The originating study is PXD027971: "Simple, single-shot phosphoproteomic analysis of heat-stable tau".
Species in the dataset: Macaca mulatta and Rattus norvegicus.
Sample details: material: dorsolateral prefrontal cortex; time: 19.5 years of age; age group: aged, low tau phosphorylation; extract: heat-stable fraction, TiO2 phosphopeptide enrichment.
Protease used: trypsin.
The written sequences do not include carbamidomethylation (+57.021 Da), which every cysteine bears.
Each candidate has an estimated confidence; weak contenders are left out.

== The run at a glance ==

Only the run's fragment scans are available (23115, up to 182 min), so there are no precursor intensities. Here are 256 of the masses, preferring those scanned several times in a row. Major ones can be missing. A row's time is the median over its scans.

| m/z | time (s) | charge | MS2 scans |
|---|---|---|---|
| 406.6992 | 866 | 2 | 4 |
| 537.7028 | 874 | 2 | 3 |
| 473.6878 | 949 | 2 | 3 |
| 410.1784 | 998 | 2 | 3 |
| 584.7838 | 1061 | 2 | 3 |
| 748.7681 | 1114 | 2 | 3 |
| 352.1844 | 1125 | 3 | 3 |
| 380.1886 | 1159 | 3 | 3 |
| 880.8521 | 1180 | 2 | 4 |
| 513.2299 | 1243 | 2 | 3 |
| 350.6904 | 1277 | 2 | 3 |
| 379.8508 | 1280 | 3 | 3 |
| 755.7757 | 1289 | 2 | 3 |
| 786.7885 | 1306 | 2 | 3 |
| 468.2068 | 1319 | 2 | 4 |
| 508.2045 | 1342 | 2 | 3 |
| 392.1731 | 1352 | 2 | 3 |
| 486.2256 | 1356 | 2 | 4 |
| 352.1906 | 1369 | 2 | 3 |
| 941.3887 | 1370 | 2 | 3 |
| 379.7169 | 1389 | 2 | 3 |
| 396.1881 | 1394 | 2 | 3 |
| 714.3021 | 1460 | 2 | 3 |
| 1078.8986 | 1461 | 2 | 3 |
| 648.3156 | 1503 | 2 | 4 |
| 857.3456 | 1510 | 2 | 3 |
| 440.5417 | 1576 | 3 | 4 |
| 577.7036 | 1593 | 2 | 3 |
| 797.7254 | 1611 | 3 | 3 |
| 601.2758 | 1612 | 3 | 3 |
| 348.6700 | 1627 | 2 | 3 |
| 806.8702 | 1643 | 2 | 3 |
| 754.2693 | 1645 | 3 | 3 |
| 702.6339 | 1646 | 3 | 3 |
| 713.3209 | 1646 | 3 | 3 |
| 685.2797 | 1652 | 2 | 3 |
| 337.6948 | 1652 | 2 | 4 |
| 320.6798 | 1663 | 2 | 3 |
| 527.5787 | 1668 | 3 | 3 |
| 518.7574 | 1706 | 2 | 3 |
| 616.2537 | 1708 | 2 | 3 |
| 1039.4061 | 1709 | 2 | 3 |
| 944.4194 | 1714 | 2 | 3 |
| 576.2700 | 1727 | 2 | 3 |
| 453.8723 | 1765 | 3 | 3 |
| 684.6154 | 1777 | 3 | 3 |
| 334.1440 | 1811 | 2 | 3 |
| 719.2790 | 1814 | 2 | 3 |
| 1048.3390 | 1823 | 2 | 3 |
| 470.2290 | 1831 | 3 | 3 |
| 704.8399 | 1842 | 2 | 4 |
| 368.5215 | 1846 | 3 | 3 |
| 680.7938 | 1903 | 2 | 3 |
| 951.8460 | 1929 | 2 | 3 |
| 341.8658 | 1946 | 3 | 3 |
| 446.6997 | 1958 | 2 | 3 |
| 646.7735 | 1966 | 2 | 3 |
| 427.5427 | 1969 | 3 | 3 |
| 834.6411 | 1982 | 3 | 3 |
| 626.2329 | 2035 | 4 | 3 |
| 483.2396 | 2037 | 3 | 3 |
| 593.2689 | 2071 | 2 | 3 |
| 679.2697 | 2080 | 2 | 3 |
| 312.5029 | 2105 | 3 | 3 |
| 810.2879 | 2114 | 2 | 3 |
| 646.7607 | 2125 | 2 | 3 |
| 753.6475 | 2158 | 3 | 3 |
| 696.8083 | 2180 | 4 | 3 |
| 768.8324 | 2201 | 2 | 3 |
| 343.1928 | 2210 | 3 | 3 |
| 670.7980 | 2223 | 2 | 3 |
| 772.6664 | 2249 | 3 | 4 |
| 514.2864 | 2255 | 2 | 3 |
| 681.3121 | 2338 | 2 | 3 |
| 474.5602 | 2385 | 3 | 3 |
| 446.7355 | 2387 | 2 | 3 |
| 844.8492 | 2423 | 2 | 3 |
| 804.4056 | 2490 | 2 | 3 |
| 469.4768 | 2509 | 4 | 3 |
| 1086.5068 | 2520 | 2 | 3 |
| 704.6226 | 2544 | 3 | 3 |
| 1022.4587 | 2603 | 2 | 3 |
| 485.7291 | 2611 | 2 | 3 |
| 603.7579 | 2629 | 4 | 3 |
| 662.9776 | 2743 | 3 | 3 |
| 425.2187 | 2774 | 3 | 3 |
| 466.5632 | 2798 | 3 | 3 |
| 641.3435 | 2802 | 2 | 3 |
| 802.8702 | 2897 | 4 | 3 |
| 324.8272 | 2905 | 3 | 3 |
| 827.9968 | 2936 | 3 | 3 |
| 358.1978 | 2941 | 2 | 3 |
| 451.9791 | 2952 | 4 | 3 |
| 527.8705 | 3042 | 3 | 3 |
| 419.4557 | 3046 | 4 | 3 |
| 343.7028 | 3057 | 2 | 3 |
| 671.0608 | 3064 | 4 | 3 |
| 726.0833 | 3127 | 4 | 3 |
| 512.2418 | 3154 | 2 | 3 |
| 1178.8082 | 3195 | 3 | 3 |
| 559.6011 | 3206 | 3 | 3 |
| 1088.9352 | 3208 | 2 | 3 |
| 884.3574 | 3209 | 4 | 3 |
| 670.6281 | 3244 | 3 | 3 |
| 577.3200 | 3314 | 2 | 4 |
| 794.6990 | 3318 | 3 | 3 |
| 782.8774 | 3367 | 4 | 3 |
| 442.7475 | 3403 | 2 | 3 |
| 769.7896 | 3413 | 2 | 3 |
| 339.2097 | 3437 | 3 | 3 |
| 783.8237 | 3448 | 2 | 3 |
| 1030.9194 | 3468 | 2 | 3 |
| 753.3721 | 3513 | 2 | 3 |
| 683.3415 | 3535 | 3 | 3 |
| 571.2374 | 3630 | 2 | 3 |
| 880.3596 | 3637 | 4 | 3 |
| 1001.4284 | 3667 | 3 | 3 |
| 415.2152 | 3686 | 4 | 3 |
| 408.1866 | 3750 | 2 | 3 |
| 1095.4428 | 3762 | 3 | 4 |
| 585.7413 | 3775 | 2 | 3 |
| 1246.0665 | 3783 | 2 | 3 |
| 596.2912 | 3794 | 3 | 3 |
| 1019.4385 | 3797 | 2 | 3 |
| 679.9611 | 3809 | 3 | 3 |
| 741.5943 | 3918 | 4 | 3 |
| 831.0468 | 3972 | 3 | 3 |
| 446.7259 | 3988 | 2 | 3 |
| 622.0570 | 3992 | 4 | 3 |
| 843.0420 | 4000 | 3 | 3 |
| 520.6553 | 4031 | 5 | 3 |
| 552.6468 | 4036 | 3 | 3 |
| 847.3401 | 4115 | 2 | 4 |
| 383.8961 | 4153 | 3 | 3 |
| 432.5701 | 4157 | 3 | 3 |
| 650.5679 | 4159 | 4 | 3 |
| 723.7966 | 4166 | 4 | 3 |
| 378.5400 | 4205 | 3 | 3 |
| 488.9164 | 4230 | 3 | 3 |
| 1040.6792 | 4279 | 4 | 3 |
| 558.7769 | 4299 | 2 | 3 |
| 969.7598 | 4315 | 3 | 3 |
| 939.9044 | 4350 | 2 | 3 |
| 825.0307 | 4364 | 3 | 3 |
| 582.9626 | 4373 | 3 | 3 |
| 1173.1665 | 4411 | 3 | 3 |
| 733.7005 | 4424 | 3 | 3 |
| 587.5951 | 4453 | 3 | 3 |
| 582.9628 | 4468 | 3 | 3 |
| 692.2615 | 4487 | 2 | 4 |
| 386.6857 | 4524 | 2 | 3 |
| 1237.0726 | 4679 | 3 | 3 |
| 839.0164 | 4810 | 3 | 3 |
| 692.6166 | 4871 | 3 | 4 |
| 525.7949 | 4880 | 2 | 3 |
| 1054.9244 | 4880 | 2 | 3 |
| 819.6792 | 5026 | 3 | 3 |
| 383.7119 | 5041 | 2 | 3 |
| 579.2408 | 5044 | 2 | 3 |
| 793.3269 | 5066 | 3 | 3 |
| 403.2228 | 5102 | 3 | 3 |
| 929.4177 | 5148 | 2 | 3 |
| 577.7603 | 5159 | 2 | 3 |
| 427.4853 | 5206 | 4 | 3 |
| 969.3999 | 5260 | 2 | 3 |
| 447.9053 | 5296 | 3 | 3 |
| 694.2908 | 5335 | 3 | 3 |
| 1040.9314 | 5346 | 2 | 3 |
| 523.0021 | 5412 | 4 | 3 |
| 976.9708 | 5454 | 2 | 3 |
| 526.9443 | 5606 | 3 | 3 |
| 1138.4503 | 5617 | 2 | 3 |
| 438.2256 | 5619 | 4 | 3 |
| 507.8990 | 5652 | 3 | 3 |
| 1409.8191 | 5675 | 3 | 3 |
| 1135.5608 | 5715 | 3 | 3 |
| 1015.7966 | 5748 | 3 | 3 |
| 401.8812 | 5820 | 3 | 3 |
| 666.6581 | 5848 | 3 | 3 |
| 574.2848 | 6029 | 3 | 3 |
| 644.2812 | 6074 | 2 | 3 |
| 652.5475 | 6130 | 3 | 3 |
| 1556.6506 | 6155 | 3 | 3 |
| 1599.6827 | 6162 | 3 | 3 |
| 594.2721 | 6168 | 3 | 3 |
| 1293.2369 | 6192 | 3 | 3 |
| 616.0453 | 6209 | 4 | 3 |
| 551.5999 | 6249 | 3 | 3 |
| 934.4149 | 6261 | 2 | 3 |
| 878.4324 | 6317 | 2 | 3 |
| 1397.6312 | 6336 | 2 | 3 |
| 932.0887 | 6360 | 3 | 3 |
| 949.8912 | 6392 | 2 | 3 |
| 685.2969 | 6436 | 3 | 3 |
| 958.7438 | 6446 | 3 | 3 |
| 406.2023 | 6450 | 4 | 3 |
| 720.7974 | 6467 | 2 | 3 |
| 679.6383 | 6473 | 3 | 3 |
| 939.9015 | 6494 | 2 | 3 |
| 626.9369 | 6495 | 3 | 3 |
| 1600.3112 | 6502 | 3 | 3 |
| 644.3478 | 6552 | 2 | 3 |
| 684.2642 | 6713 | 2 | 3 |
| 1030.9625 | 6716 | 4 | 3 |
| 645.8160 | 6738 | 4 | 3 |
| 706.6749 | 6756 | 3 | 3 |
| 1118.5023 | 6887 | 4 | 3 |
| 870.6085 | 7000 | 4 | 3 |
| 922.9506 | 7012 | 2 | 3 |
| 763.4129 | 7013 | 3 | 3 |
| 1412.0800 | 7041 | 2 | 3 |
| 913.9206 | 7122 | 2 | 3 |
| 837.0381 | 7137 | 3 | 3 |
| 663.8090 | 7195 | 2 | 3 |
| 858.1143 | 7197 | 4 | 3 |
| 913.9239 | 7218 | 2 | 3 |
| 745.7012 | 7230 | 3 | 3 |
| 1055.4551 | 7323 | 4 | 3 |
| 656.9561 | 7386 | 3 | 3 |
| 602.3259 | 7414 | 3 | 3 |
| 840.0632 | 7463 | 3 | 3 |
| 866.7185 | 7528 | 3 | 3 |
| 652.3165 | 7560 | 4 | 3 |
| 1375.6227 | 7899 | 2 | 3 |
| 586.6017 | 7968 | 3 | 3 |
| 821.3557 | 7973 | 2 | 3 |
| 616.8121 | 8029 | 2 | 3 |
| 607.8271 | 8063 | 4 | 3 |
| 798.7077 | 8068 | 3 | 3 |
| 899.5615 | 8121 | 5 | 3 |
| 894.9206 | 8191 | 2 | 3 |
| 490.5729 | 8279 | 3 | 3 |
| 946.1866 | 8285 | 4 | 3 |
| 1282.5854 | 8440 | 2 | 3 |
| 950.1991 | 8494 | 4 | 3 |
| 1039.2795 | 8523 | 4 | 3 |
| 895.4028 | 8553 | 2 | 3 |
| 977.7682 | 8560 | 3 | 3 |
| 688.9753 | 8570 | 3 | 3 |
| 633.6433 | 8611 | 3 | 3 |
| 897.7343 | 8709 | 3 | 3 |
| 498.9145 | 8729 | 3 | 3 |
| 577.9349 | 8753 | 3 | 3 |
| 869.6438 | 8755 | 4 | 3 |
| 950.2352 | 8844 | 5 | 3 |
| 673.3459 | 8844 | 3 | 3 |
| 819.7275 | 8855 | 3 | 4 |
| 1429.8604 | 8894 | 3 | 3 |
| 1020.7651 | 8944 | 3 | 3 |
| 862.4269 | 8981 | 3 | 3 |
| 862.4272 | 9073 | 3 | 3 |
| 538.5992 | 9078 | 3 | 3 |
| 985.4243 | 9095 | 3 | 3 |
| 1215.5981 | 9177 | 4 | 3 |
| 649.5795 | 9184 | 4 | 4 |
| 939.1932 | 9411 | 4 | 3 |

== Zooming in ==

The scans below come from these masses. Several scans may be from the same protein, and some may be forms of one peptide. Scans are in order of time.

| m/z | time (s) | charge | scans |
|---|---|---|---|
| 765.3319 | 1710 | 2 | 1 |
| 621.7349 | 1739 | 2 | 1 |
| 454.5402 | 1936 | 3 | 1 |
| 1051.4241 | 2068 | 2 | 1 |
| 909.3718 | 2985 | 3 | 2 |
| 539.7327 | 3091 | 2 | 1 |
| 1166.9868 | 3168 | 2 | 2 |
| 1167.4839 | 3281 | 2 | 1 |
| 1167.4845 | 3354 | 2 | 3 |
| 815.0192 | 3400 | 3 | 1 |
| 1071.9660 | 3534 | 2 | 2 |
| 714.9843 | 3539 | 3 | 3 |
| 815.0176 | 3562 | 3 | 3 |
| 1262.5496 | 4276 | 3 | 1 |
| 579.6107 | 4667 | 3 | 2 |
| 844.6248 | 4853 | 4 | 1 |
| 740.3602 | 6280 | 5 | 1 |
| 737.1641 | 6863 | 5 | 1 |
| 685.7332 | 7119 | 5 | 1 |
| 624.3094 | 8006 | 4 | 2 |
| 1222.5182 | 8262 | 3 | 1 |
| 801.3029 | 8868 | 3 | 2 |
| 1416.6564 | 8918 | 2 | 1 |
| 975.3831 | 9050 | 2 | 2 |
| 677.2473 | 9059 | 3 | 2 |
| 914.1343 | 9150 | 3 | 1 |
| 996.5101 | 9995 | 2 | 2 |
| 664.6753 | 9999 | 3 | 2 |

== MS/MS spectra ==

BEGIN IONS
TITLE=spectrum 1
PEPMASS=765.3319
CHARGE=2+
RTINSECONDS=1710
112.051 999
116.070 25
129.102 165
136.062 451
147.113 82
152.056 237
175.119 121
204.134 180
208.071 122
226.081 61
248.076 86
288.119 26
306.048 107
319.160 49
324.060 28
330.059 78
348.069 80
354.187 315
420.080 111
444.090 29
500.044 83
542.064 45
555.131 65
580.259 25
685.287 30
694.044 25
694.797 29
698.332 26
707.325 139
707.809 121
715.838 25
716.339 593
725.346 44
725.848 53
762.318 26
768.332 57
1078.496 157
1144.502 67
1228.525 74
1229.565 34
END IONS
Proposed peptide: GRAS[Phospho]PGGVSTSSSDGK
Reliability: 0.90
Lower-ranked matches: none
Peaks accounted for: 147.11 -> y1+, 204.13 -> y2+, 319.16 -> y3+, 580.26 -> y6+, 768.33 -> y8+, 1078.50 -> y12+, 762.32 -> b8+, 129.10 -> y1-H2O+, 354.19 -> b4-H3PO4+, 716.34 -> prec-H3PO4++

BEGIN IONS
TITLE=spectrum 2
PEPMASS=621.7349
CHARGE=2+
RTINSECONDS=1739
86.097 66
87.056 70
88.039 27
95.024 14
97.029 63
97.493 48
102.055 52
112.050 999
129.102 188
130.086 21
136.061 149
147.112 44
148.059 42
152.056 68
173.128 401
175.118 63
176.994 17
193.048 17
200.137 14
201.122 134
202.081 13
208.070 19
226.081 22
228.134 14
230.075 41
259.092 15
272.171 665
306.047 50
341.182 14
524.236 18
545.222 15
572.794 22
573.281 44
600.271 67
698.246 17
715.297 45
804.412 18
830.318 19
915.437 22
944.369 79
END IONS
Proposed peptide: SINDDGS[Phospho]SDPR
Reliability: 0.35
Lower-ranked matches: SLNDDGS[Phospho]SDPR [0.35]; SINDDGSS[Phospho]DPR [0.30]
Fragments explained for the first candidate: 175.12 -> y1+, 272.17 -> y2+, 698.25 -> y6+, 201.12 -> b2+, 545.22 -> b5+, 600.27 -> y6-H3PO4+, 715.30 -> y7-H3PO4+, 830.32 -> y8-H3PO4+, 944.37 -> y9-H3PO4+, 173.13 -> a2+, 200.14 -> int(IN-CO), 202.08 -> int(ND-CO), 228.13 -> int(IN), 230.08 -> int(ND), 86.10 -> L/I immonium, 87.06 -> N immonium, 88.04 -> D immonium

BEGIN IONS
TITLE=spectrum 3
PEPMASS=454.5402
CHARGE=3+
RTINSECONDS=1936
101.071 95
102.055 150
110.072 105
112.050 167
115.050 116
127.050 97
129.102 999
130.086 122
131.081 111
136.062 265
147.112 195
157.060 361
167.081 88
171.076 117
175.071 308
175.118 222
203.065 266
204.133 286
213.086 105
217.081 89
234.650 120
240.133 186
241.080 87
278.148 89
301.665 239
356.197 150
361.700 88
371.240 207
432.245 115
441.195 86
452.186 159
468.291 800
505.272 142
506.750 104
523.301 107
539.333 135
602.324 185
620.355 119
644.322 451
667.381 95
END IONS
Proposed peptide: SDEEEKPDVEGK
Reliability: 0.90
Lower-ranked matches: none
Peaks accounted for: 147.11 -> y1+, 204.13 -> y2+, 432.25 -> y4+, 644.32 -> y6+, 203.07 -> b2+, 129.10 -> y1-H2O+, 130.09 -> y1-NH3+, 506.75 -> y9-H2O++, 175.07 -> a2+, 441.20 -> int(PDVE), 102.06 -> E immonium

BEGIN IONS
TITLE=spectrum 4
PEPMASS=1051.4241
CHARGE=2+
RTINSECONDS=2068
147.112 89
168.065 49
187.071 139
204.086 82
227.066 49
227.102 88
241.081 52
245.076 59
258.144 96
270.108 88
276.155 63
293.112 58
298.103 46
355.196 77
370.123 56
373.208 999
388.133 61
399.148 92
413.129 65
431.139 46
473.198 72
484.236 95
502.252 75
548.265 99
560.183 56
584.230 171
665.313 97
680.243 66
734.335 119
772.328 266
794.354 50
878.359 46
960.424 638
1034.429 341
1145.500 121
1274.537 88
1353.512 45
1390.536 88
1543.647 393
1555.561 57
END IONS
Proposed peptide: EDEGQPGDEGQPEGEGSQEK
Reliability: 0.99
Lower-ranked matches: none
Peaks accounted for: 147.11 -> y1+, 276.16 -> y2+, 548.27 -> y5+, 734.34 -> y7+, 960.42 -> y9+, 1145.50 -> y11+, 1274.54 -> y12+, 1543.65 -> y15+, 772.33 -> y15++, 245.08 -> b2+, 431.14 -> b4+, 258.14 -> y2-H2O+, 227.07 -> b2-H2O+, 413.13 -> b4-H2O+, 187.07 -> int(EG), 227.10 -> int(PE), 270.11 -> int(PGD), 399.15 -> int(PGDE), 584.23 -> int(PGDEGQ)

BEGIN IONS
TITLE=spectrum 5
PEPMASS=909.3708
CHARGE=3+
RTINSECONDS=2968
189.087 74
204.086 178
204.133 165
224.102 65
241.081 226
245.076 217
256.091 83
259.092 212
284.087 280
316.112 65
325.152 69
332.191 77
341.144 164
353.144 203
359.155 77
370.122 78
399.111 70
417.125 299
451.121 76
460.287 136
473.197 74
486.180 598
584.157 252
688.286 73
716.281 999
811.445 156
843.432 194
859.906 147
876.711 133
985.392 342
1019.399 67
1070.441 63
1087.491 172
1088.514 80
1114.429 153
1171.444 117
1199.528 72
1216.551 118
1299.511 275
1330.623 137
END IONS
Proposed peptide: REDEGEPGDEGQLEDEGS[Phospho]QEKQGK
Reliability: 0.99
Lower-ranked matches: none
Peaks accounted for: 204.13 -> y2+, 332.19 -> y3+, 460.29 -> y4+, 1070.44 -> y9+, 716.28 -> b6+, 985.39 -> b9+, 1114.43 -> b10+, 1171.44 -> b11+, 1299.51 -> b12+, 843.43 -> y8-H3PO4+, 1087.49 -> y10-H3PO4+, 1216.55 -> y11-H3PO4+, 688.29 -> a6+, 876.71 -> prec-H3PO4+++, 245.08 -> int(ED), 316.11 -> int(EGE), 341.14 -> int(GEPG)

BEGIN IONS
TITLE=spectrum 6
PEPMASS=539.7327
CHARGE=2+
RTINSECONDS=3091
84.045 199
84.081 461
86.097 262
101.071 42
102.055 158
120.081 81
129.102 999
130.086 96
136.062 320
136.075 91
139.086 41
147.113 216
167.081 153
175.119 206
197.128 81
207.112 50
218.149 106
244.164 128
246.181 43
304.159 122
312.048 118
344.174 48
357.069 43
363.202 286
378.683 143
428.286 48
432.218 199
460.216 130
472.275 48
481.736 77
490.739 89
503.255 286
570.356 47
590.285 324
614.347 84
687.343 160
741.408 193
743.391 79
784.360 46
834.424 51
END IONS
Proposed peptide: [Gln->pyro-Glu]-QLS[Phospho]PSAQER
Reliability: 0.99
Lower-ranked matches: none
Peaks accounted for: 175.12 -> y1+, 304.16 -> y2+, 432.22 -> y3+, 503.26 -> y4+, 590.29 -> y5+, 687.34 -> y6+, 344.17 -> y6++, 378.68 -> y7-H3PO4++, 207.11 -> b2-H2O+, 84.05 -> a1+, 197.13 -> a2+, 490.74 -> prec-H3PO4++, 86.10 -> L/I immonium, 101.07 -> Q immonium, 102.06 -> E immonium

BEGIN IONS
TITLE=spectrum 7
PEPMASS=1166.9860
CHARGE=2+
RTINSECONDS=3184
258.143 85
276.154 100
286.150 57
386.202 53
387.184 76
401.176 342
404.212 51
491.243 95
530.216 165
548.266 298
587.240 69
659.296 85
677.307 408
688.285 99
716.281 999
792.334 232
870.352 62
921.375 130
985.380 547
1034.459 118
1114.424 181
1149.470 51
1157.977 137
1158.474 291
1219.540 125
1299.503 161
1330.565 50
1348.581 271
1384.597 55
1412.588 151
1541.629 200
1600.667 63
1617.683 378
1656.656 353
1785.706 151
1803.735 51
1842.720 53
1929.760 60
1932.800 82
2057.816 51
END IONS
Compared with scan 5, the neutral mass is about 393.13 Da lighter. The peaks in common include that scan's b6+, b9+, b10+ and b12+. Shifted by that mass: that scan's y9+ to 677.31 (y6+ here).
Proposed peptide: REDEGEPGDEGQLEDEGSQEK
Reliability: 0.99
Lower-ranked matches: none
Peaks accounted for: 276.15 -> y2+, 404.21 -> y3+, 491.24 -> y4+, 548.27 -> y5+, 677.31 -> y6+, 792.33 -> y7+, 921.38 -> y8+, 1034.46 -> y9+, 1219.54 -> y11+, 1348.58 -> y12+, 1617.68 -> y15+, 1803.74 -> y17+, 1932.80 -> y18+, 286.15 -> b2+, 401.18 -> b3+, 530.22 -> b4+, 587.24 -> b5+, 716.28 -> b6+, 870.35 -> b8+, 985.38 -> b9+, 1114.42 -> b10+, 1299.50 -> b12+, 1412.59 -> b13+, 1541.63 -> b14+, 1656.66 -> b15+, 1785.71 -> b16+, 1842.72 -> b17+, 1929.76 -> b18+, 2057.82 -> b19+, 258.14 -> y2-H2O+, 386.20 -> y3-H2O+, 387.18 -> y3-NH3+, 659.30 -> y6-H2O+, 1330.57 -> y12-H2O+, 1600.67 -> y15-NH3+, 688.29 -> a6+, 1384.60 -> a13+, 1157.98 -> prec-H2O++, 1158.47 -> prec-NH3++

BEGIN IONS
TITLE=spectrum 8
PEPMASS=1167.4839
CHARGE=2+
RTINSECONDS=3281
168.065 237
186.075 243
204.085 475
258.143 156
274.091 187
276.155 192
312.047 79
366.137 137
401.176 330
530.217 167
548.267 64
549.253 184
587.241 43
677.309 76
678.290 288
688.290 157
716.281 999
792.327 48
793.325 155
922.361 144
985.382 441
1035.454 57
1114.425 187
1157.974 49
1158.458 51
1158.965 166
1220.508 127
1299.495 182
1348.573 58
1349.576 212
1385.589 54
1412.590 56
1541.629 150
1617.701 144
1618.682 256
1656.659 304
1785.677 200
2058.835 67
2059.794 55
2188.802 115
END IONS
Against scan 7, the neutral mass is about 1.00 Da heavier. Shared peaks include scan 7's b9+, b10+, b12+, b13+, b14+, b15+, b16+ and y2+. Moved by the same mass: that scan's b19+ to 2058.84, y5+ to 549.25, y6+ to 678.29, y7+ to 793.33, y8+ to 922.36.
Proposed peptide: REDEGEPGDEGQLEDEGSQ[Deamidated]EK
Reliability: 0.70
Lower-ranked matches: REDEGEPGDEGQLEDEGSQEK as its M+1 isotope [0.25]
Fragments explained for the first candidate: 276.16 -> y2+, 549.25 -> y5+, 678.29 -> y6+, 793.33 -> y7+, 922.36 -> y8+, 1035.45 -> y9+, 1220.51 -> y11+, 1349.58 -> y12+, 1618.68 -> y15+, 401.18 -> b3+, 530.22 -> b4+, 587.24 -> b5+, 716.28 -> b6+, 985.38 -> b9+, 1114.43 -> b10+, 1299.50 -> b12+, 1412.59 -> b13+, 1541.63 -> b14+, 1656.66 -> b15+, 1785.68 -> b16+, 2058.84 -> b19+, 258.14 -> y2-H2O+, 688.29 -> a6+, 1158.46 -> prec-H2O++, 1158.97 -> prec-NH3++

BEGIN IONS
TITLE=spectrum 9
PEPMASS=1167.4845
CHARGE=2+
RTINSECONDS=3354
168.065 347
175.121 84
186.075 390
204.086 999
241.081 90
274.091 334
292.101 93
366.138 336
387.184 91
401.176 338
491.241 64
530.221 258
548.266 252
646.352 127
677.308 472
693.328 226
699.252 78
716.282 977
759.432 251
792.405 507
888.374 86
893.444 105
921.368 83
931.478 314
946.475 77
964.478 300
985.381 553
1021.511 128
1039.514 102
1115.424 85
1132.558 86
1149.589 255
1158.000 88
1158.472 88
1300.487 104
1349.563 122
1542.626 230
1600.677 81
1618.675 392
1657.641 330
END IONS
Relative to scan 7, this peptide measures about 1.00 Da heavier. Recurring here: scan 7's b3+, b4+, b6+, b9+, y4+, y5+, y6+ and y8+. Moved by the same mass: that scan's b12+ to 1300.49, b14+ to 1542.63, b15+ to 1657.64, y12+ to 1349.56, y15+ to 1618.68.
Proposed peptide: REDEGEPGDEGQ[Deamidated]LEDEGSQEK
Reliability: 0.85
Lower-ranked matches: anything else [0.15]
Peaks accounted for: 491.24 -> y4+, 548.27 -> y5+, 677.31 -> y6+, 921.37 -> y8+, 1349.56 -> y12+, 1618.68 -> y15+, 401.18 -> b3+, 530.22 -> b4+, 716.28 -> b6+, 985.38 -> b9+, 1300.49 -> b12+, 1542.63 -> b14+, 1657.64 -> b15+, 387.18 -> y3-NH3+, 1600.68 -> y15-H2O+, 699.25 -> b6-NH3+, 1158.47 -> prec-H2O++

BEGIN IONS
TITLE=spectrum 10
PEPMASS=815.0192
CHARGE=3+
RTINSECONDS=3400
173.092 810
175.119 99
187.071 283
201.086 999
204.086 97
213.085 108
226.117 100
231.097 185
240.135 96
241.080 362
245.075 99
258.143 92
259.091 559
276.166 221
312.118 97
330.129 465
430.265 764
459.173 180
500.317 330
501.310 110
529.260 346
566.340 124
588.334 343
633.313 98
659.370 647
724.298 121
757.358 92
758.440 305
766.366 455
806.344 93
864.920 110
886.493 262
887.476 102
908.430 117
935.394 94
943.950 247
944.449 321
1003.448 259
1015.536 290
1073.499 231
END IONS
Proposed peptide: AEEEAST[Phospho]EEEDKEGAVASAPSVK
Reliability: 0.70
Lower-ranked matches: AEEEAS[Phospho]TEEEDKEGAVASAPSVK [0.30]
Fragments explained for the first candidate: 430.27 -> y4+, 501.31 -> y5+, 588.33 -> y6+, 659.37 -> y7+, 758.44 -> y8+, 886.49 -> y10+, 1015.54 -> y11+, 201.09 -> b2+, 330.13 -> b3+, 459.17 -> b4+, 864.92 -> y17-H3PO4++, 908.43 -> y18-H3PO4++, 943.95 -> y19-H3PO4++, 312.12 -> b3-H2O+, 173.09 -> a2+, 187.07 -> int(EG), 231.10 -> int(EE-CO), 240.14 -> int(KE-H2O), 241.08 -> int(EE-H2O), 245.08 -> int(ED), 258.14 -> int(KE), 259.09 -> int(EE), 944.45 -> y19-H3PO4++ isotope

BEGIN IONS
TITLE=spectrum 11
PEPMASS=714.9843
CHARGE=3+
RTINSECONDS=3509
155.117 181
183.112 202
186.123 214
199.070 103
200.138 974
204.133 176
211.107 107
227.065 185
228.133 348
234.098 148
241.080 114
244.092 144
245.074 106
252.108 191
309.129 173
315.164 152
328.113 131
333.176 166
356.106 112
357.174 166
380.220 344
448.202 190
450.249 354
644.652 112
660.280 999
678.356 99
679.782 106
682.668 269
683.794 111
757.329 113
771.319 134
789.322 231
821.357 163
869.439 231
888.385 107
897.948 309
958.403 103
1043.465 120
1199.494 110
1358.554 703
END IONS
Proposed peptide: NLENEGKPEDEVEPDDEGK
Reliability: 0.99
Lower-ranked matches: none
Peaks accounted for: 204.13 -> y2+, 333.18 -> y3+, 448.20 -> y4+, 660.28 -> y6+, 789.32 -> y7+, 888.39 -> y8+, 1358.55 -> y12+, 679.78 -> y12++, 958.40 -> y17++, 228.13 -> b2+, 357.17 -> b3+, 186.12 -> y2-H2O+, 315.16 -> y3-H2O+, 771.32 -> y7-H2O+, 211.11 -> b2-NH3+, 200.14 -> a2+, 227.07 -> int(ED-H2O), 244.09 -> int(EN), 245.07 -> int(ED), 328.11 -> int(PDD)

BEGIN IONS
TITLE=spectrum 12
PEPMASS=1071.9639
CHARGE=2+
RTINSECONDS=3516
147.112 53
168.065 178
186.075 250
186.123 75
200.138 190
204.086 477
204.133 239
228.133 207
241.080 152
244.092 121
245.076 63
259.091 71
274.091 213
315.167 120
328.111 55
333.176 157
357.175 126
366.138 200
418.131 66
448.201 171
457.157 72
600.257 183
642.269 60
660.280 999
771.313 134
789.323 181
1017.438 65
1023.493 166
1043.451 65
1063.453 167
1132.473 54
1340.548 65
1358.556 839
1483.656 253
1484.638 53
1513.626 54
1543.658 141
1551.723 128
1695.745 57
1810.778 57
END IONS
Same neutral mass as scan 11, in a different charge state and at about the same time. The peaks in common include scan 11's b2+, b3+, y2+, y3+, y4+, y6+, y7+ and y12+.
Proposed peptide: NLENEGKPEDEVEPDDEGK
Reliability: 0.90
Lower-ranked matches: none
Peaks accounted for: 147.11 -> y1+, 204.13 -> y2+, 333.18 -> y3+, 448.20 -> y4+, 660.28 -> y6+, 789.32 -> y7+, 1017.44 -> y9+, 1358.56 -> y12+, 1543.66 -> y14+, 228.13 -> b2+, 357.18 -> b3+, 600.26 -> b5+, 1483.66 -> b13+, 186.12 -> y2-H2O+, 315.17 -> y3-H2O+, 642.27 -> y6-H2O+, 771.31 -> y7-H2O+, 1340.55 -> y12-H2O+, 200.14 -> a2+, 1063.45 -> prec-NH3++, 244.09 -> int(EN), 245.08 -> int(ED), 328.11 -> int(PDD), 457.16 -> int(EPDD)

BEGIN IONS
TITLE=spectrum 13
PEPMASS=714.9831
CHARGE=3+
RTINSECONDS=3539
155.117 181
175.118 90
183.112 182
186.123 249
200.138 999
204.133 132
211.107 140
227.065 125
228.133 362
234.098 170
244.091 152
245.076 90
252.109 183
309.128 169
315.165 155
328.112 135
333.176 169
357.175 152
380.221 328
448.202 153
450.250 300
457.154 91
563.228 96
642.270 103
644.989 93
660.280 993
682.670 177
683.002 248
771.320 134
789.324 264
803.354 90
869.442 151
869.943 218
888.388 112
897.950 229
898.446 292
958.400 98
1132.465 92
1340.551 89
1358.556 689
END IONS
Same precursor as scan 11. Recurring here: that scan's y2+, y3+, y4+, y6+, y7+, y8+, y12+ and y17++.
Proposed peptide: NLENEGKPEDEVEPDDEGK
Reliability: 0.99
Lower-ranked matches: none
Peaks accounted for: 204.13 -> y2+, 333.18 -> y3+, 448.20 -> y4+, 563.23 -> y5+, 660.28 -> y6+, 789.32 -> y7+, 888.39 -> y8+, 1132.47 -> y10+, 1358.56 -> y12+, 958.40 -> y17++, 228.13 -> b2+, 357.18 -> b3+, 186.12 -> y2-H2O+, 315.17 -> y3-H2O+, 642.27 -> y6-H2O+, 1340.55 -> y12-H2O+, 211.11 -> b2-NH3+, 200.14 -> a2+, 227.07 -> int(ED-H2O), 244.09 -> int(EN), 245.08 -> int(ED), 328.11 -> int(PDD), 457.15 -> int(EPDD)

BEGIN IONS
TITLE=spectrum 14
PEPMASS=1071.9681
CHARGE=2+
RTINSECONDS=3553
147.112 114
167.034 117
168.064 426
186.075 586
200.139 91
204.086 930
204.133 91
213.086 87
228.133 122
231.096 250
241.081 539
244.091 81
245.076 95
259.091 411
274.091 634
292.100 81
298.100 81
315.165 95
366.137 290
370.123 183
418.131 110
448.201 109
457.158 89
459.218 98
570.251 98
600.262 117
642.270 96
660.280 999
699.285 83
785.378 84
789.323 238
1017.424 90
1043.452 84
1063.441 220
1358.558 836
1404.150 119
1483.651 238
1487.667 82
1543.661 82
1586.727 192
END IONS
Same neutral mass as scan 13, at another charge and at about the same time. The peaks in common include scan 13's b2+, y2+, y4+, y6+, y7+ and y12+.
Proposed peptide: NLENEGKPEDEVEPDDEGK
Reliability: 0.99
Lower-ranked matches: none
Peaks accounted for: 147.11 -> y1+, 204.13 -> y2+, 448.20 -> y4+, 660.28 -> y6+, 789.32 -> y7+, 1017.42 -> y9+, 1358.56 -> y12+, 1543.66 -> y14+, 228.13 -> b2+, 600.26 -> b5+, 785.38 -> b7+, 1483.65 -> b13+, 315.17 -> y3-H2O+, 642.27 -> y6-H2O+, 200.14 -> a2+, 1063.44 -> prec-NH3++, 457.16 -> int(EPDD)

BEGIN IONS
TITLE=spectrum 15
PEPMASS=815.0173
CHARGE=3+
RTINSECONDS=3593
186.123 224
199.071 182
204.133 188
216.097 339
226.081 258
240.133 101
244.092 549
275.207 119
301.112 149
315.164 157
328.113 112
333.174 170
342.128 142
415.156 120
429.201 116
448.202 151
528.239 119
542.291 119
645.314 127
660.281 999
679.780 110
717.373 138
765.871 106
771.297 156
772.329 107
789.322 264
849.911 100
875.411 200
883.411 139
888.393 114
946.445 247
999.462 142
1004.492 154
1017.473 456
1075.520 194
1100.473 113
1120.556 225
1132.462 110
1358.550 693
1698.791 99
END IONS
Relative to scan 11, the neutral mass is about 300.10 Da heavier. Shared peaks include scan 11's y2+, y3+, y4+, y6+, y7+, y8+, y12+ and y12++. Shifted by that mass: that scan's b2+ to 528.24 (b5+ here).
Proposed peptide: NEGNLENEGKPEDEVEPDDEGK
Reliability: 0.99
Lower-ranked matches: none
Peaks accounted for: 204.13 -> y2+, 333.17 -> y3+, 448.20 -> y4+, 660.28 -> y6+, 789.32 -> y7+, 888.39 -> y8+, 1132.46 -> y10+, 1358.55 -> y12+, 679.78 -> y12++, 1100.47 -> y20++, 244.09 -> b2+, 301.11 -> b3+, 415.16 -> b4+, 528.24 -> b5+, 186.12 -> y2-H2O+, 315.16 -> y3-H2O+, 226.08 -> b2-H2O+, 216.10 -> a2+, 328.11 -> int(PDD), 342.13 -> int(PED)

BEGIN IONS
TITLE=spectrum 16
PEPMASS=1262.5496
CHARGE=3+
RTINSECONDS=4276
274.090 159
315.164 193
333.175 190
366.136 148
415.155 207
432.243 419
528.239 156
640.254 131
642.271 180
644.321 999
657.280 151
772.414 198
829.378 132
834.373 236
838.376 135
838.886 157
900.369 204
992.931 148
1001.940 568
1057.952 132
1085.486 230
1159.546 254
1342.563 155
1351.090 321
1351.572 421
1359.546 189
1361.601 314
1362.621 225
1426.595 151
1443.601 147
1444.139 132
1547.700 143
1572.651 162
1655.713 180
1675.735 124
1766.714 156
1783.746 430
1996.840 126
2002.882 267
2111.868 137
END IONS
Compared with scan 15, this peptide measures about 1342.60 Da heavier. Shared peaks include that scan's b4+, b5+ and y3+. Shifted by that mass, divided by the ion's charge: that scan's y6+ to 2002.88 (y18+ here), y12++ to 1351.09 (y24++ here).
Proposed peptide: NEGNLENEGKPEDEVEPDDEGKSDEEEKPDVEGK
Reliability: 0.90
Lower-ranked matches: none
Peaks accounted for: 333.18 -> y3+, 432.24 -> y4+, 644.32 -> y6+, 772.41 -> y7+, 1159.55 -> y10+, 1361.60 -> y12+, 1675.74 -> y15+, 838.38 -> y15++, 2002.88 -> y18+, 1001.94 -> y18++, 1351.09 -> y24++, 415.16 -> b4+, 528.24 -> b5+, 657.28 -> b6+, 900.37 -> b8+, 1085.49 -> b10+, 1426.60 -> b13+, 1783.75 -> b16+, 315.16 -> y3-H2O+, 829.38 -> y15-H2O++, 992.93 -> y18-H2O++, 1057.95 -> y19-NH3++, 1342.56 -> y24-NH3++, 640.25 -> b6-NH3+, 1766.71 -> b16-NH3+, 642.27 -> int(PDDEGK)

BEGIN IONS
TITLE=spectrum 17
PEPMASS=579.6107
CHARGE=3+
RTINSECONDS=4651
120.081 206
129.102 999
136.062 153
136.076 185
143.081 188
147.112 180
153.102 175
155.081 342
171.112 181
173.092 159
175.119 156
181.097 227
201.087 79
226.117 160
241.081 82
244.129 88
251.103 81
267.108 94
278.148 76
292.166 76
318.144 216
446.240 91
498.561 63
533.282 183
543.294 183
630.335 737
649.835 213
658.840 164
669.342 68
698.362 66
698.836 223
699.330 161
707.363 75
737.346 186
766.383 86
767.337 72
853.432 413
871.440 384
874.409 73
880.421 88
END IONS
Proposed peptide: AAT[Phospho]PPGYKPGSPPNFR
Reliability: 0.45
Lower-ranked matches: AATPPGYKPGS[Phospho]PPNFR [0.45]
Fragments explained for the first candidate: 175.12 -> y1+, 533.28 -> y4+, 630.34 -> y5+, 871.44 -> y8+, 658.84 -> y12++, 707.36 -> y13++, 143.08 -> b2+, 853.43 -> y8-H2O+, 649.84 -> y12-H2O++, 698.36 -> y13-H2O++, 226.12 -> b3-H3PO4+, 155.08 -> int(PG), 292.17 -> int(YK), 318.14 -> int(PGY), 446.24 -> int(PGYK), 543.29 -> int(PPGYK), 120.08 -> F immonium, 136.08 -> Y immonium

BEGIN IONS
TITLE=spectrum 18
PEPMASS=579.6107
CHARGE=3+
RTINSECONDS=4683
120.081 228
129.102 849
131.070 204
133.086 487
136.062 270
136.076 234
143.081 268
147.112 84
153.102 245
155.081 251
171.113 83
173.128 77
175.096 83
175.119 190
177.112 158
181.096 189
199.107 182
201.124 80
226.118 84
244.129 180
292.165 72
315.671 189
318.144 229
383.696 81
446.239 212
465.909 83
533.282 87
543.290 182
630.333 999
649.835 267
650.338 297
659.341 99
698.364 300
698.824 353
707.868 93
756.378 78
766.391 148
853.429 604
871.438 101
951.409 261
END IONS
Proposed peptide: AATPPGYKPGS[Phospho]PPNFR
Reliability: 0.99
Lower-ranked matches: none
Peaks accounted for: 175.12 -> y1+, 533.28 -> y4+, 630.33 -> y5+, 315.67 -> y5++, 951.41 -> y8+, 698.82 -> y12++, 143.08 -> b2+, 244.13 -> b3+, 756.38 -> y7-H3PO4+, 853.43 -> y8-H3PO4+, 649.84 -> y12-H3PO4++, 698.36 -> y13-H3PO4++, 226.12 -> b3-H2O+, 155.08 -> int(PG), 171.11 -> int(TP-CO), 181.10 -> int(TP-H2O), 199.11 -> int(TP), 292.17 -> int(YK), 318.14 -> int(PGY), 446.24 -> int(PGYK), 543.29 -> int(PPGYK), 120.08 -> F immonium, 136.08 -> Y immonium, 650.34 -> y12-H3PO4++ isotope

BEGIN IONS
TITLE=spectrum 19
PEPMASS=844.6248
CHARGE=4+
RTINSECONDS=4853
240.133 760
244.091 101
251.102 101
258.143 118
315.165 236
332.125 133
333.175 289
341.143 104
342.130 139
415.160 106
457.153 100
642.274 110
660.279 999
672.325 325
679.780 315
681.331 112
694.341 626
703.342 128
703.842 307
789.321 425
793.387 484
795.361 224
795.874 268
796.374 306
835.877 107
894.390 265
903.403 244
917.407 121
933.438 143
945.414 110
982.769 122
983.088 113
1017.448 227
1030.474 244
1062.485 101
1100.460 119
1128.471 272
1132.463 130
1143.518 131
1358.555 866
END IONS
Compared with scan 15, this peptide measures about 932.44 Da heavier. Shared peaks include scan 15's y3+, y6+, y7+, y10+, y12+, y12++ and y20++.
Proposed peptide: [Acetyl]-MEKPYNKNEGNLENEGKPEDEVEPDDEGK
Reliability: 0.90
Lower-ranked matches: none
Peaks accounted for: 333.18 -> y3+, 660.28 -> y6+, 789.32 -> y7+, 1132.46 -> y10+, 1358.56 -> y12+, 679.78 -> y12++, 1100.46 -> y20++, 933.44 -> b7+, 795.36 -> b13++, 945.41 -> b16++, 315.17 -> y3-H2O+, 642.27 -> y6-H2O+, 240.13 -> int(EK-H2O), 244.09 -> int(NE), 258.14 -> int(EK), 342.13 -> int(PED), 457.15 -> int(EPDD)

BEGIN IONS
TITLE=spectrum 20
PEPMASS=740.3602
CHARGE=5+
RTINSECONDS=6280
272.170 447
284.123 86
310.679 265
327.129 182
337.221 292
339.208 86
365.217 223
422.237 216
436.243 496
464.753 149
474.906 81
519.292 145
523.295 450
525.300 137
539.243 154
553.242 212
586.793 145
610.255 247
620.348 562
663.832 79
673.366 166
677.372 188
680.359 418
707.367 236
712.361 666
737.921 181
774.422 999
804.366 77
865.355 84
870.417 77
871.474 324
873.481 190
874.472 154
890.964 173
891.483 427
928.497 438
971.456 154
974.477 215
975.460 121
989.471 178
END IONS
Proposed peptide: EKVVS[Phospho]PPATPDNPADSPAPGPLGPPGPM[Oxidation]GPPGPPGPPR
Reliability: 0.90
Lower-ranked matches: none
Peaks accounted for: 272.17 -> y2+, 523.30 -> y5+, 620.35 -> y6+, 310.68 -> y6++, 677.37 -> y7+, 774.42 -> y8+, 871.47 -> y9+, 436.24 -> y9++, 928.50 -> y10+, 464.75 -> y10++, 586.79 -> y12++, 663.83 -> y14++, 712.36 -> y15++, 989.47 -> b9+, 680.36 -> y15-CH4SO++, 525.30 -> b5-H3PO4+, 870.42 -> b8-H2O+, 891.48 -> b9-H3PO4+, 971.46 -> b9-H2O+, 284.12 -> int(PAD), 327.13 -> int(PDN), 365.22 -> int(PGPL), 422.24 -> int(PGPLG), 519.29 -> int(PGPLGP), 539.24 -> int(PADSPA), 553.24 -> int(PPGPM[Oxidation]G)

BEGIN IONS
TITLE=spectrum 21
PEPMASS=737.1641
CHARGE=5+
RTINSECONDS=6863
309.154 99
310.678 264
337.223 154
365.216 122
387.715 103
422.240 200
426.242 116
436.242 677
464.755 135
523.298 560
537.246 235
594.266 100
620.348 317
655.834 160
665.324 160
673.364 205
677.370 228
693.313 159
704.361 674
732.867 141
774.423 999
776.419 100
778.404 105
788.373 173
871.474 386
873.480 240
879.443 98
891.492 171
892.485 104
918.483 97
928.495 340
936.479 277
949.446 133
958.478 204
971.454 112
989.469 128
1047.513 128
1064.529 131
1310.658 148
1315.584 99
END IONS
Against scan 20, the neutral mass is about 15.98 Da lighter. Recurring here: that scan's y6+, y6++, y7+, y8+, y9+, y9++, y10+ and y10++. Shifted by that mass, divided by the ion's charge: that scan's y14++ to 655.83, y15++ to 704.36.
Proposed peptide: EKVVS[Phospho]PPATPDNPADSPAPGPLGPPGPMGPPGPPGPPR
Reliability: 0.90
Lower-ranked matches: none
Peaks accounted for: 426.24 -> y4+, 523.30 -> y5+, 620.35 -> y6+, 310.68 -> y6++, 677.37 -> y7+, 774.42 -> y8+, 387.72 -> y8++, 871.47 -> y9+, 436.24 -> y9++, 928.50 -> y10+, 464.76 -> y10++, 1310.66 -> y14+, 655.83 -> y14++, 704.36 -> y15++, 732.87 -> y16++, 989.47 -> b9+, 1315.58 -> b12+, 891.49 -> b9-H3PO4+, 971.45 -> b9-H2O+, 309.15 -> int(GPPG), 365.22 -> int(PGPL), 422.24 -> int(PGPLG), 537.25 -> int(PPGPMG)

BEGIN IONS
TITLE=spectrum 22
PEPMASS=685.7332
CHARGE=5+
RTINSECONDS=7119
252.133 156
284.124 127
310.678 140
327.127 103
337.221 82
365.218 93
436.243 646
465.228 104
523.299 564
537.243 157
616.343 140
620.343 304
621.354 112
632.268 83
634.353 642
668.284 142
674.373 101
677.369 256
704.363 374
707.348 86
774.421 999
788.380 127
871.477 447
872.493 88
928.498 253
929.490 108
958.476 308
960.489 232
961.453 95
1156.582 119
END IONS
Compared with scan 21, the neutral mass is about 257.15 Da lighter. The peaks in common include that scan's y6+, y6++, y7+, y8+, y9+, y9++, y10+ and y15++.
Proposed peptide: VVS[Phospho]PPATPDNPADSPAPGPLGPPGPMGPPGPPGPPR
Reliability: 0.55
Lower-ranked matches: VVSPPAT[Phospho]PDNPADSPAPGPLGPPGPMGPPGPPGPPR [0.25]; VVSPPATPDNPADS[Phospho]PAPGPLGPPGPMGPPGPPGPPR [0.10]
Fragments explained for the first candidate: 523.30 -> y5+, 620.34 -> y6+, 310.68 -> y6++, 677.37 -> y7+, 774.42 -> y8+, 871.48 -> y9+, 436.24 -> y9++, 928.50 -> y10+, 1156.58 -> y12+, 704.36 -> y15++, 365.22 -> b4-H3PO4+, 634.35 -> b7-H3PO4+, 960.49 -> b10-H3PO4+, 252.13 -> int(PGP), 284.12 -> int(PAD), 327.13 -> int(PDN)

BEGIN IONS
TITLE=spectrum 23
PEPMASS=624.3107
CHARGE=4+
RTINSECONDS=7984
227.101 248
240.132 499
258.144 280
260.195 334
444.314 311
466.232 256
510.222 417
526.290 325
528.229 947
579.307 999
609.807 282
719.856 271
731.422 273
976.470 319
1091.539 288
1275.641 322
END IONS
Proposed peptide: EKEPIVGSTDYGKDEDSAEALLK
Reliability: 0.90
Lower-ranked matches: none
Peaks accounted for: 260.20 -> y2+, 444.31 -> y4+, 731.42 -> y7+, 609.81 -> y11++, 1275.64 -> y12+, 719.86 -> y13++, 258.14 -> b2+, 240.13 -> b2-H2O+, 466.23 -> b4-H2O+, 579.31 -> b5-H2O+, 227.10 -> int(EP)

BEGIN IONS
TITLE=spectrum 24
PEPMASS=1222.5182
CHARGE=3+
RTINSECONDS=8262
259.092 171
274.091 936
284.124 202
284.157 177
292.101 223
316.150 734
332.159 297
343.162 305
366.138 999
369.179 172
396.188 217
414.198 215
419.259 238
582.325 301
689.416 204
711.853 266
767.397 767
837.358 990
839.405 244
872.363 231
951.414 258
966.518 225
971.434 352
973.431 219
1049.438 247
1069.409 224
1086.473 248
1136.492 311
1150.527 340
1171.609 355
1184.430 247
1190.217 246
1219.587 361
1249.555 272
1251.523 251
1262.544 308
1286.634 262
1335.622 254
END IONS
Proposed peptide: KEDS[Phospho]DDSLVDYGEGVN[Deamidated]GQFNEDGSFIGQYSGKK
Reliability: 0.50
Lower-ranked matches: KEDS[Phospho]DDSLVDYGEGVNGQFNEDGSFIGQYSGKK as its M+1 isotope [0.15]; KEDSDDS[Phospho]LVDYGEGVNGQFNEDGSFIGQYSGKK as its M+1 isotope [0.10]; KEDS[Phospho]DDSLVDYGEGVNGQFN[Deamidated]EDGSFIGQYSGKK [0.05]; anything else [0.20]
Fragments explained for the first candidate: 419.26 -> y4+, 582.33 -> y5+, 767.40 -> y7+, 1171.61 -> y11+, 1286.63 -> y12+, 1069.41 -> b9+, 1184.43 -> b10+, 872.36 -> b8-H3PO4+, 971.43 -> b9-H3PO4+, 1086.47 -> b10-H3PO4+, 316.15 -> int(DSL), 343.16 -> int(GEGV)

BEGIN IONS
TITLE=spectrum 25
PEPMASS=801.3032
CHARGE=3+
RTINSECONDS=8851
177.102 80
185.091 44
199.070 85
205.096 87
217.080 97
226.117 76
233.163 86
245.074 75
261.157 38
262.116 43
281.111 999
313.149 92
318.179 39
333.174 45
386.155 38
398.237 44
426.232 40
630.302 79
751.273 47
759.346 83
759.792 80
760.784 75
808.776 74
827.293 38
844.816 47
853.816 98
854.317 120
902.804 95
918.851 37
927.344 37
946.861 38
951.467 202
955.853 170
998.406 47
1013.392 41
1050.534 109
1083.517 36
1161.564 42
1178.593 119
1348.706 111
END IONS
Proposed peptide: DEKKEESEES[Phospho]DDDMGFGLFD
Reliability: 0.55
Lower-ranked matches: DEKKEES[Phospho]EESDDDMGFGLFD [0.35]
Fragments explained for the first candidate: 281.11 -> y2+, 245.07 -> b2+, 630.30 -> b5+, 759.35 -> b6+, 808.78 -> b13++, 902.80 -> b15++, 759.79 -> b13-H3PO4++, 853.82 -> b15-H3PO4++, 927.34 -> b16-H3PO4++, 955.85 -> b17-H3PO4++, 217.08 -> a2+, 177.10 -> int(GF-CO), 205.10 -> int(GF), 233.16 -> int(LF-CO), 261.16 -> int(LF), 262.12 -> int(GFG), 318.18 -> int(FGL), 854.32 -> b15-H3PO4++ isotope

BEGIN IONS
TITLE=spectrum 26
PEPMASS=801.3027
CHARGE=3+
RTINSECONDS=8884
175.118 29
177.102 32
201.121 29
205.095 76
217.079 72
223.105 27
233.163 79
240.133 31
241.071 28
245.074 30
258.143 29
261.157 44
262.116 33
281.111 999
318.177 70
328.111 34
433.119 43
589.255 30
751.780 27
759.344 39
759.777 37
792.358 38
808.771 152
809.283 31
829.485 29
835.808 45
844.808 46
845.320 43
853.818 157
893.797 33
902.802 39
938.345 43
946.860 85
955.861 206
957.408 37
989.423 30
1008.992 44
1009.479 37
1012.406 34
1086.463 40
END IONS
Proposed peptide: DEKKEES[Phospho]EESDDDMGFGLFD
Reliability: 0.60
Lower-ranked matches: DEKKEESEES[Phospho]DDDMGFGLFD [0.30]
Fragments explained for the first candidate: 281.11 -> y2+, 245.07 -> b2+, 759.34 -> b6+, 808.77 -> b13++, 902.80 -> b15++, 957.41 -> b8-H3PO4+, 759.78 -> b13-H3PO4++, 853.82 -> b15-H3PO4++, 893.80 -> b15-H2O++, 955.86 -> b17-H3PO4++, 1012.41 -> b18-H3PO4++, 217.08 -> a2+, 177.10 -> int(GF-CO), 205.10 -> int(GF), 233.16 -> int(LF-CO), 240.13 -> int(EK-H2O), 258.14 -> int(EK), 261.16 -> int(LF), 262.12 -> int(GFG), 318.18 -> int(FGL), 433.12 -> int(SDDD)

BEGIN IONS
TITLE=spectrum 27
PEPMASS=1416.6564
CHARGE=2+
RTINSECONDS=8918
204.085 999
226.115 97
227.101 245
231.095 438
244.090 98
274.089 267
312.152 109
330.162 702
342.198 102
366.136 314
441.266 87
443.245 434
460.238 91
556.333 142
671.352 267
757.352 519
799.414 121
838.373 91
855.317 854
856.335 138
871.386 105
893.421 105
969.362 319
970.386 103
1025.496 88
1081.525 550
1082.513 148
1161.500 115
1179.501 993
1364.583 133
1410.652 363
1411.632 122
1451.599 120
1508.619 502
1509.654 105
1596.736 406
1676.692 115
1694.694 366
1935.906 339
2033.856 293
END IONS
Proposed peptide: TEVLLDQPEIWGSGQPINPS[Phospho]MESPK
Reliability: 0.98
Lower-ranked matches: none
Peaks accounted for: 460.24 -> y4+, 855.32 -> y7+, 969.36 -> y8+, 1179.50 -> y10+, 1364.58 -> y12+, 1451.60 -> y13+, 1508.62 -> y14+, 1694.69 -> y15+, 2033.86 -> y18+, 231.10 -> b2+, 330.16 -> b3+, 443.25 -> b4+, 556.33 -> b5+, 671.35 -> b6+, 799.41 -> b7+, 1025.50 -> b9+, 757.35 -> y7-H3PO4+, 871.39 -> y8-H3PO4+, 1081.53 -> y10-H3PO4+, 1161.50 -> y10-H2O+, 1410.65 -> y14-H3PO4+, 1596.74 -> y15-H3PO4+, 1676.69 -> y15-H2O+, 1935.91 -> y18-H3PO4+, 312.15 -> b3-H2O+, 226.12 -> int(QP), 227.10 -> int(PE), 244.09 -> int(DQ), 342.20 -> int(EVL), 441.27 -> int(VLLD)

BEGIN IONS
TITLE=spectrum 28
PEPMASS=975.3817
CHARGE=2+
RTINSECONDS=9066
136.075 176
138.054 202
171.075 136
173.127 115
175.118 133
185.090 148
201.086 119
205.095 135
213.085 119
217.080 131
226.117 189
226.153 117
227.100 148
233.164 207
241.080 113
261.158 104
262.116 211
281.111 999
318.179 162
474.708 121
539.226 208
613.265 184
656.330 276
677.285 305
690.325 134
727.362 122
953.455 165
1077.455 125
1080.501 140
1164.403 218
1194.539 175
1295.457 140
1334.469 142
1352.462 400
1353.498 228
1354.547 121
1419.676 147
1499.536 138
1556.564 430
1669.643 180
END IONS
Proposed peptide: KEESEESDDDMGFGLFD
Reliability: 0.90
Lower-ranked matches: none
Peaks accounted for: 281.11 -> y2+, 1164.40 -> b10+, 1295.46 -> b11+, 1352.46 -> b12+, 1499.54 -> b13+, 1556.56 -> b14+, 1669.64 -> b15+, 1334.47 -> b12-H2O+, 262.12 -> int(GFG), 318.18 -> int(FGL)

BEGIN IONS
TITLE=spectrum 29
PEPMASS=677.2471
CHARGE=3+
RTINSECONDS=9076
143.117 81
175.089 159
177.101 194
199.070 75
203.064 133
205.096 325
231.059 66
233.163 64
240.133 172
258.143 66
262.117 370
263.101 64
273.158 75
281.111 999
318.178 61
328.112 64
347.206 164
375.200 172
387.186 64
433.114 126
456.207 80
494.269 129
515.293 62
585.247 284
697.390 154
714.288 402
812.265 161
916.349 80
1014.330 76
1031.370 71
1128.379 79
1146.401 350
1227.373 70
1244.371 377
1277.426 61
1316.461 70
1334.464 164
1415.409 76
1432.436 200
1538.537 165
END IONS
Relative to scan 28, this peptide measures about 79.97 Da heavier. Shared peaks include that scan's y2+. Shifted by that mass: scan 28's b10+ to 1244.37, b12+ to 1432.44.
Proposed peptide: KEES[Phospho]EESDDDMGFGLFD
Reliability: 0.99
Lower-ranked matches: none
Peaks accounted for: 281.11 -> y2+, 258.14 -> b2+, 387.19 -> b3+, 812.27 -> b6+, 1014.33 -> b8+, 1244.37 -> b10+, 1432.44 -> b12+, 263.10 -> y2-H2O+, 240.13 -> b2-H2O+, 456.21 -> b4-H3PO4+, 585.25 -> b5-H3PO4+, 714.29 -> b6-H3PO4+, 916.35 -> b8-H3PO4+, 1031.37 -> b9-H3PO4+, 1146.40 -> b10-H3PO4+, 1334.46 -> b12-H3PO4+, 1415.41 -> b12-NH3+, 1538.54 -> b14-H3PO4+, 177.10 -> int(GF-CO), 203.06 -> int(SD), 205.10 -> int(GF), 231.06 -> int(DD), 262.12 -> int(GFG), 318.18 -> int(FGL), 375.20 -> int(GFGL), 433.11 -> int(SDDD)

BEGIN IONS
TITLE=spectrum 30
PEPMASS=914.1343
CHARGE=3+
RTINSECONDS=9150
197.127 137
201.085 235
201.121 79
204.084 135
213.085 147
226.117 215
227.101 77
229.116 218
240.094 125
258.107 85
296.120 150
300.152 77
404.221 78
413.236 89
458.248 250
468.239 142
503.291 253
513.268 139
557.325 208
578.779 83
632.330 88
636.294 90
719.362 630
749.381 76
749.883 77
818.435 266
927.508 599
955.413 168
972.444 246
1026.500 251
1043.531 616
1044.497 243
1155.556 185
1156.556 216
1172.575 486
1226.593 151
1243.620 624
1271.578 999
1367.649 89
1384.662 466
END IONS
Proposed peptide: [Gln->pyro-Glu]-QKEVNENFAIDLIAEQPVSEVQTR
Reliability: 0.99
Lower-ranked matches: none
Peaks accounted for: 404.22 -> y3+, 503.29 -> y4+, 632.33 -> y5+, 719.36 -> y6+, 818.44 -> y7+, 458.25 -> y8++, 1043.53 -> y9+, 1172.58 -> y10+, 1243.62 -> y11+, 468.24 -> b4+, 972.44 -> b8+, 1156.56 -> b10+, 578.78 -> b10++, 1271.58 -> b11+, 636.29 -> b11++, 1384.66 -> b12+, 749.38 -> b13++, 1026.50 -> y9-NH3+, 513.27 -> y9-H2O++, 1155.56 -> y10-NH3+, 1226.59 -> y11-NH3+, 955.41 -> b8-NH3+, 1367.65 -> b12-NH3+, 197.13 -> int(PV), 201.09 -> int(AE), 201.12 -> int(EV-CO), 226.12 -> int(QP), 229.12 -> int(EV), 240.09 -> int(EQ-H2O), 258.11 -> int(EQ), 300.15 -> int(AID), 413.24 -> int(AIDL), 749.88 -> b13++ isotope

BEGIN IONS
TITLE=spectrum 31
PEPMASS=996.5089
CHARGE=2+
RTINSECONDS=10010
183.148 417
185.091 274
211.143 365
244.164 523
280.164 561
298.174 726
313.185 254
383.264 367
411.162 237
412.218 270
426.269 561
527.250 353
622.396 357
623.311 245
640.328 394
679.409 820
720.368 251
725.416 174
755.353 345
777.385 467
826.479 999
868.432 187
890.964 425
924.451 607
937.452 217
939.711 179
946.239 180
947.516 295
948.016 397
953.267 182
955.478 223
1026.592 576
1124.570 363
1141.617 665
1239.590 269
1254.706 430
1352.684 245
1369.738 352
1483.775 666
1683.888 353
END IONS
Proposed peptide: LPSINDLDSIFGPVLS[Phospho]PK
Reliability: 0.99
Lower-ranked matches: none
Peaks accounted for: 244.16 -> y2+, 411.16 -> y3+, 623.31 -> y5+, 720.37 -> y6+, 777.39 -> y7+, 924.45 -> y8+, 1124.57 -> y10+, 1239.59 -> y11+, 1352.68 -> y12+, 211.14 -> b2+, 298.17 -> b3+, 640.33 -> b6+, 868.43 -> b8+, 955.48 -> b9+, 313.19 -> y3-H3PO4+, 426.27 -> y4-H3PO4+, 622.40 -> y6-H3PO4+, 679.41 -> y7-H3PO4+, 826.48 -> y8-H3PO4+, 1026.59 -> y10-H3PO4+, 1141.62 -> y11-H3PO4+, 1254.71 -> y12-H3PO4+, 1369.74 -> y13-H3PO4+, 1483.78 -> y14-H3PO4+, 1683.89 -> y16-H3PO4+, 890.96 -> y17-H3PO4++, 280.16 -> b3-H2O+, 937.45 -> b9-H2O+, 183.15 -> a2+, 947.52 -> prec-H3PO4++, 185.09 -> int(PS), 412.22 -> int(PSIN), 948.02 -> prec-H3PO4++ isotope

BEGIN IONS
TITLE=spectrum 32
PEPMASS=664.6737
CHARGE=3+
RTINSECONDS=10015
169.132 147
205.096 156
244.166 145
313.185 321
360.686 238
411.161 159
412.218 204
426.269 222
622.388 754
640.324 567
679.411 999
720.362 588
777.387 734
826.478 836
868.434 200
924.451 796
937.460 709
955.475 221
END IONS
Same neutral mass as scan 31, at another charge and at about the same time. Shared peaks include scan 31's b6+, b8+, b9+, y2+, y3+, y6+, y7+ and y8+.
Proposed peptide: LPSINDLDSIFGPVLS[Phospho]PK
Reliability: 0.99
Lower-ranked matches: none
Peaks accounted for: 244.17 -> y2+, 411.16 -> y3+, 720.36 -> y6+, 360.69 -> y6++, 777.39 -> y7+, 924.45 -> y8+, 640.32 -> b6+, 868.43 -> b8+, 955.48 -> b9+, 313.19 -> y3-H3PO4+, 426.27 -> y4-H3PO4+, 622.39 -> y6-H3PO4+, 679.41 -> y7-H3PO4+, 826.48 -> y8-H3PO4+, 937.46 -> b9-H2O+, 205.10 -> int(FG), 412.22 -> int(PSIN)

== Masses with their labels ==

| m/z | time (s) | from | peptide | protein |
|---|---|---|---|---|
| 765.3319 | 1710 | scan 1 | GRAS[Phospho]PGGVSTSSSDGK | ATN1 |
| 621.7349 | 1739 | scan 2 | SINDDGS[Phospho]SDPR (site uncertain) | ATN1 |
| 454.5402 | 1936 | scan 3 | SDEEEKPDVEGK | TCEAL3 |
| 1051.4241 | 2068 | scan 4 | EDEGQPGDEGQPEGEGSQEK | a variant or close relative of TCEAL3 |
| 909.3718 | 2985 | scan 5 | REDEGEPGDEGQLEDEGS[Phospho]QEKQGK | TCEAL3 |
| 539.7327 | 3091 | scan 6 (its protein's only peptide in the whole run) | [Gln->pyro-Glu]-QLS[Phospho]PSAQER | EBI3 (rests on one peptide) |
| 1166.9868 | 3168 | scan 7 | REDEGEPGDEGQLEDEGSQEK | TCEAL3 |
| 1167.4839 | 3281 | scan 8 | REDEGEPGDEGQLEDEGSQ[Deamidated]EK (uncertain) | TCEAL3 |
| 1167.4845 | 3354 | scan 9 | REDEGEPGDEGQ[Deamidated]LEDEGSQEK | TCEAL3 |
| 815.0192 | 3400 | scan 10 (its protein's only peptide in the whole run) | AEEEAST[Phospho]EEEDKEGAVASAPSVK (site uncertain) | Protein scribble homolog (G7N097) (rests on one peptide) |
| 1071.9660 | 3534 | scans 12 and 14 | NLENEGKPEDEVEPDDEGK | TCEAL3 |
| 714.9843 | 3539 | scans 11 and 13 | NLENEGKPEDEVEPDDEGK | TCEAL3 |
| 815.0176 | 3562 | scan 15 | NEGNLENEGKPEDEVEPDDEGK | TCEAL3 |
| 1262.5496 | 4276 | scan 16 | NEGNLENEGKPEDEVEPDDEGKSDEEEKPDVEGK | TCEAL3 |
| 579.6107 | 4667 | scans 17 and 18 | AATPPGYKPGS[Phospho]PPNFR | ATN1 |
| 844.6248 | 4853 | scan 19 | [Acetyl]-MEKPYNKNEGNLENEGKPEDEVEPDDEGK | TCEAL3 |
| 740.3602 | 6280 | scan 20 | EKVVS[Phospho]PPATPDNPADSPAPGPLGPPGPM[Oxidation]GPPGPPGPPR | SGIP1 |
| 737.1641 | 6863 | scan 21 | EKVVS[Phospho]PPATPDNPADSPAPGPLGPPGPMGPPGPPGPPR | SGIP1 |
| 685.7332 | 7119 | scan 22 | VVS[Phospho]PPATPDNPADSPAPGPLGPPGPMGPPGPPGPPR (site uncertain) | SGIP1 |
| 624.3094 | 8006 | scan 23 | EKEPIVGSTDYGKDEDSAEALLK | SPTAN1 |
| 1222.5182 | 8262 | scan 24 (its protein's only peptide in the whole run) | KEDS[Phospho]DDSLVDYGEGVN[Deamidated]GQFNEDGSFIGQYSGKK (modification uncertain) | NRCAM (rests on one peptide) |
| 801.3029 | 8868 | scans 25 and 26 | DEKKEES[Phospho]EESDDDMGFGLFD (site uncertain) | RPLP2 |
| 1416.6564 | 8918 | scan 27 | TEVLLDQPEIWGSGQPINPS[Phospho]MESPK | SGIP1 |
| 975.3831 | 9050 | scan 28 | KEESEESDDDMGFGLFD | RPLP2 |
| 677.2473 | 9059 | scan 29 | KEES[Phospho]EESDDDMGFGLFD | RPLP2 |
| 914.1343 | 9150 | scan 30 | [Gln->pyro-Glu]-QKEVNENFAIDLIAEQPVSEVQTR | NADH dehydrogenase [ubiquinone] iron-sulfur protein 6, mitochondrial (A0A8J8XJQ3) |
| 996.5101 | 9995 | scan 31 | LPSINDLDSIFGPVLS[Phospho]PK | SGIP1 |
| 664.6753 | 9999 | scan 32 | LPSINDLDSIFGPVLS[Phospho]PK | SGIP1 |

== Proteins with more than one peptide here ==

- Scans 1, 2, 17 and 18: 3 peptides of Atrophin 1 (ATN1, F7G4Z0). These scans cover residues 31-46, 112-122 and 642-657 of its 1243 residues.
- Scans 3, 4, 5, 7, 8, 9, 11, 12, 13, 14, 15, 16 and 19: 8 peptides of Transcription elongation factor A protein-like 3 (TCEAL3, H9FQJ4) or of its close relatives.
- Scans 20, 21, 22, 27, 31 and 32: 4 peptides of SH3-containing GRB2-like protein 3-interacting protein 1 (SGIP1, F7HM60). These scans cover residues 214-238, 285-302 and 331-368 of its 828 residues.
- Scans 25, 26, 28 and 29: 2 peptides of Large ribosomal subunit protein P2 (RPLP2, F7BM66). These scans cover residues 96-115 of its 115 residues.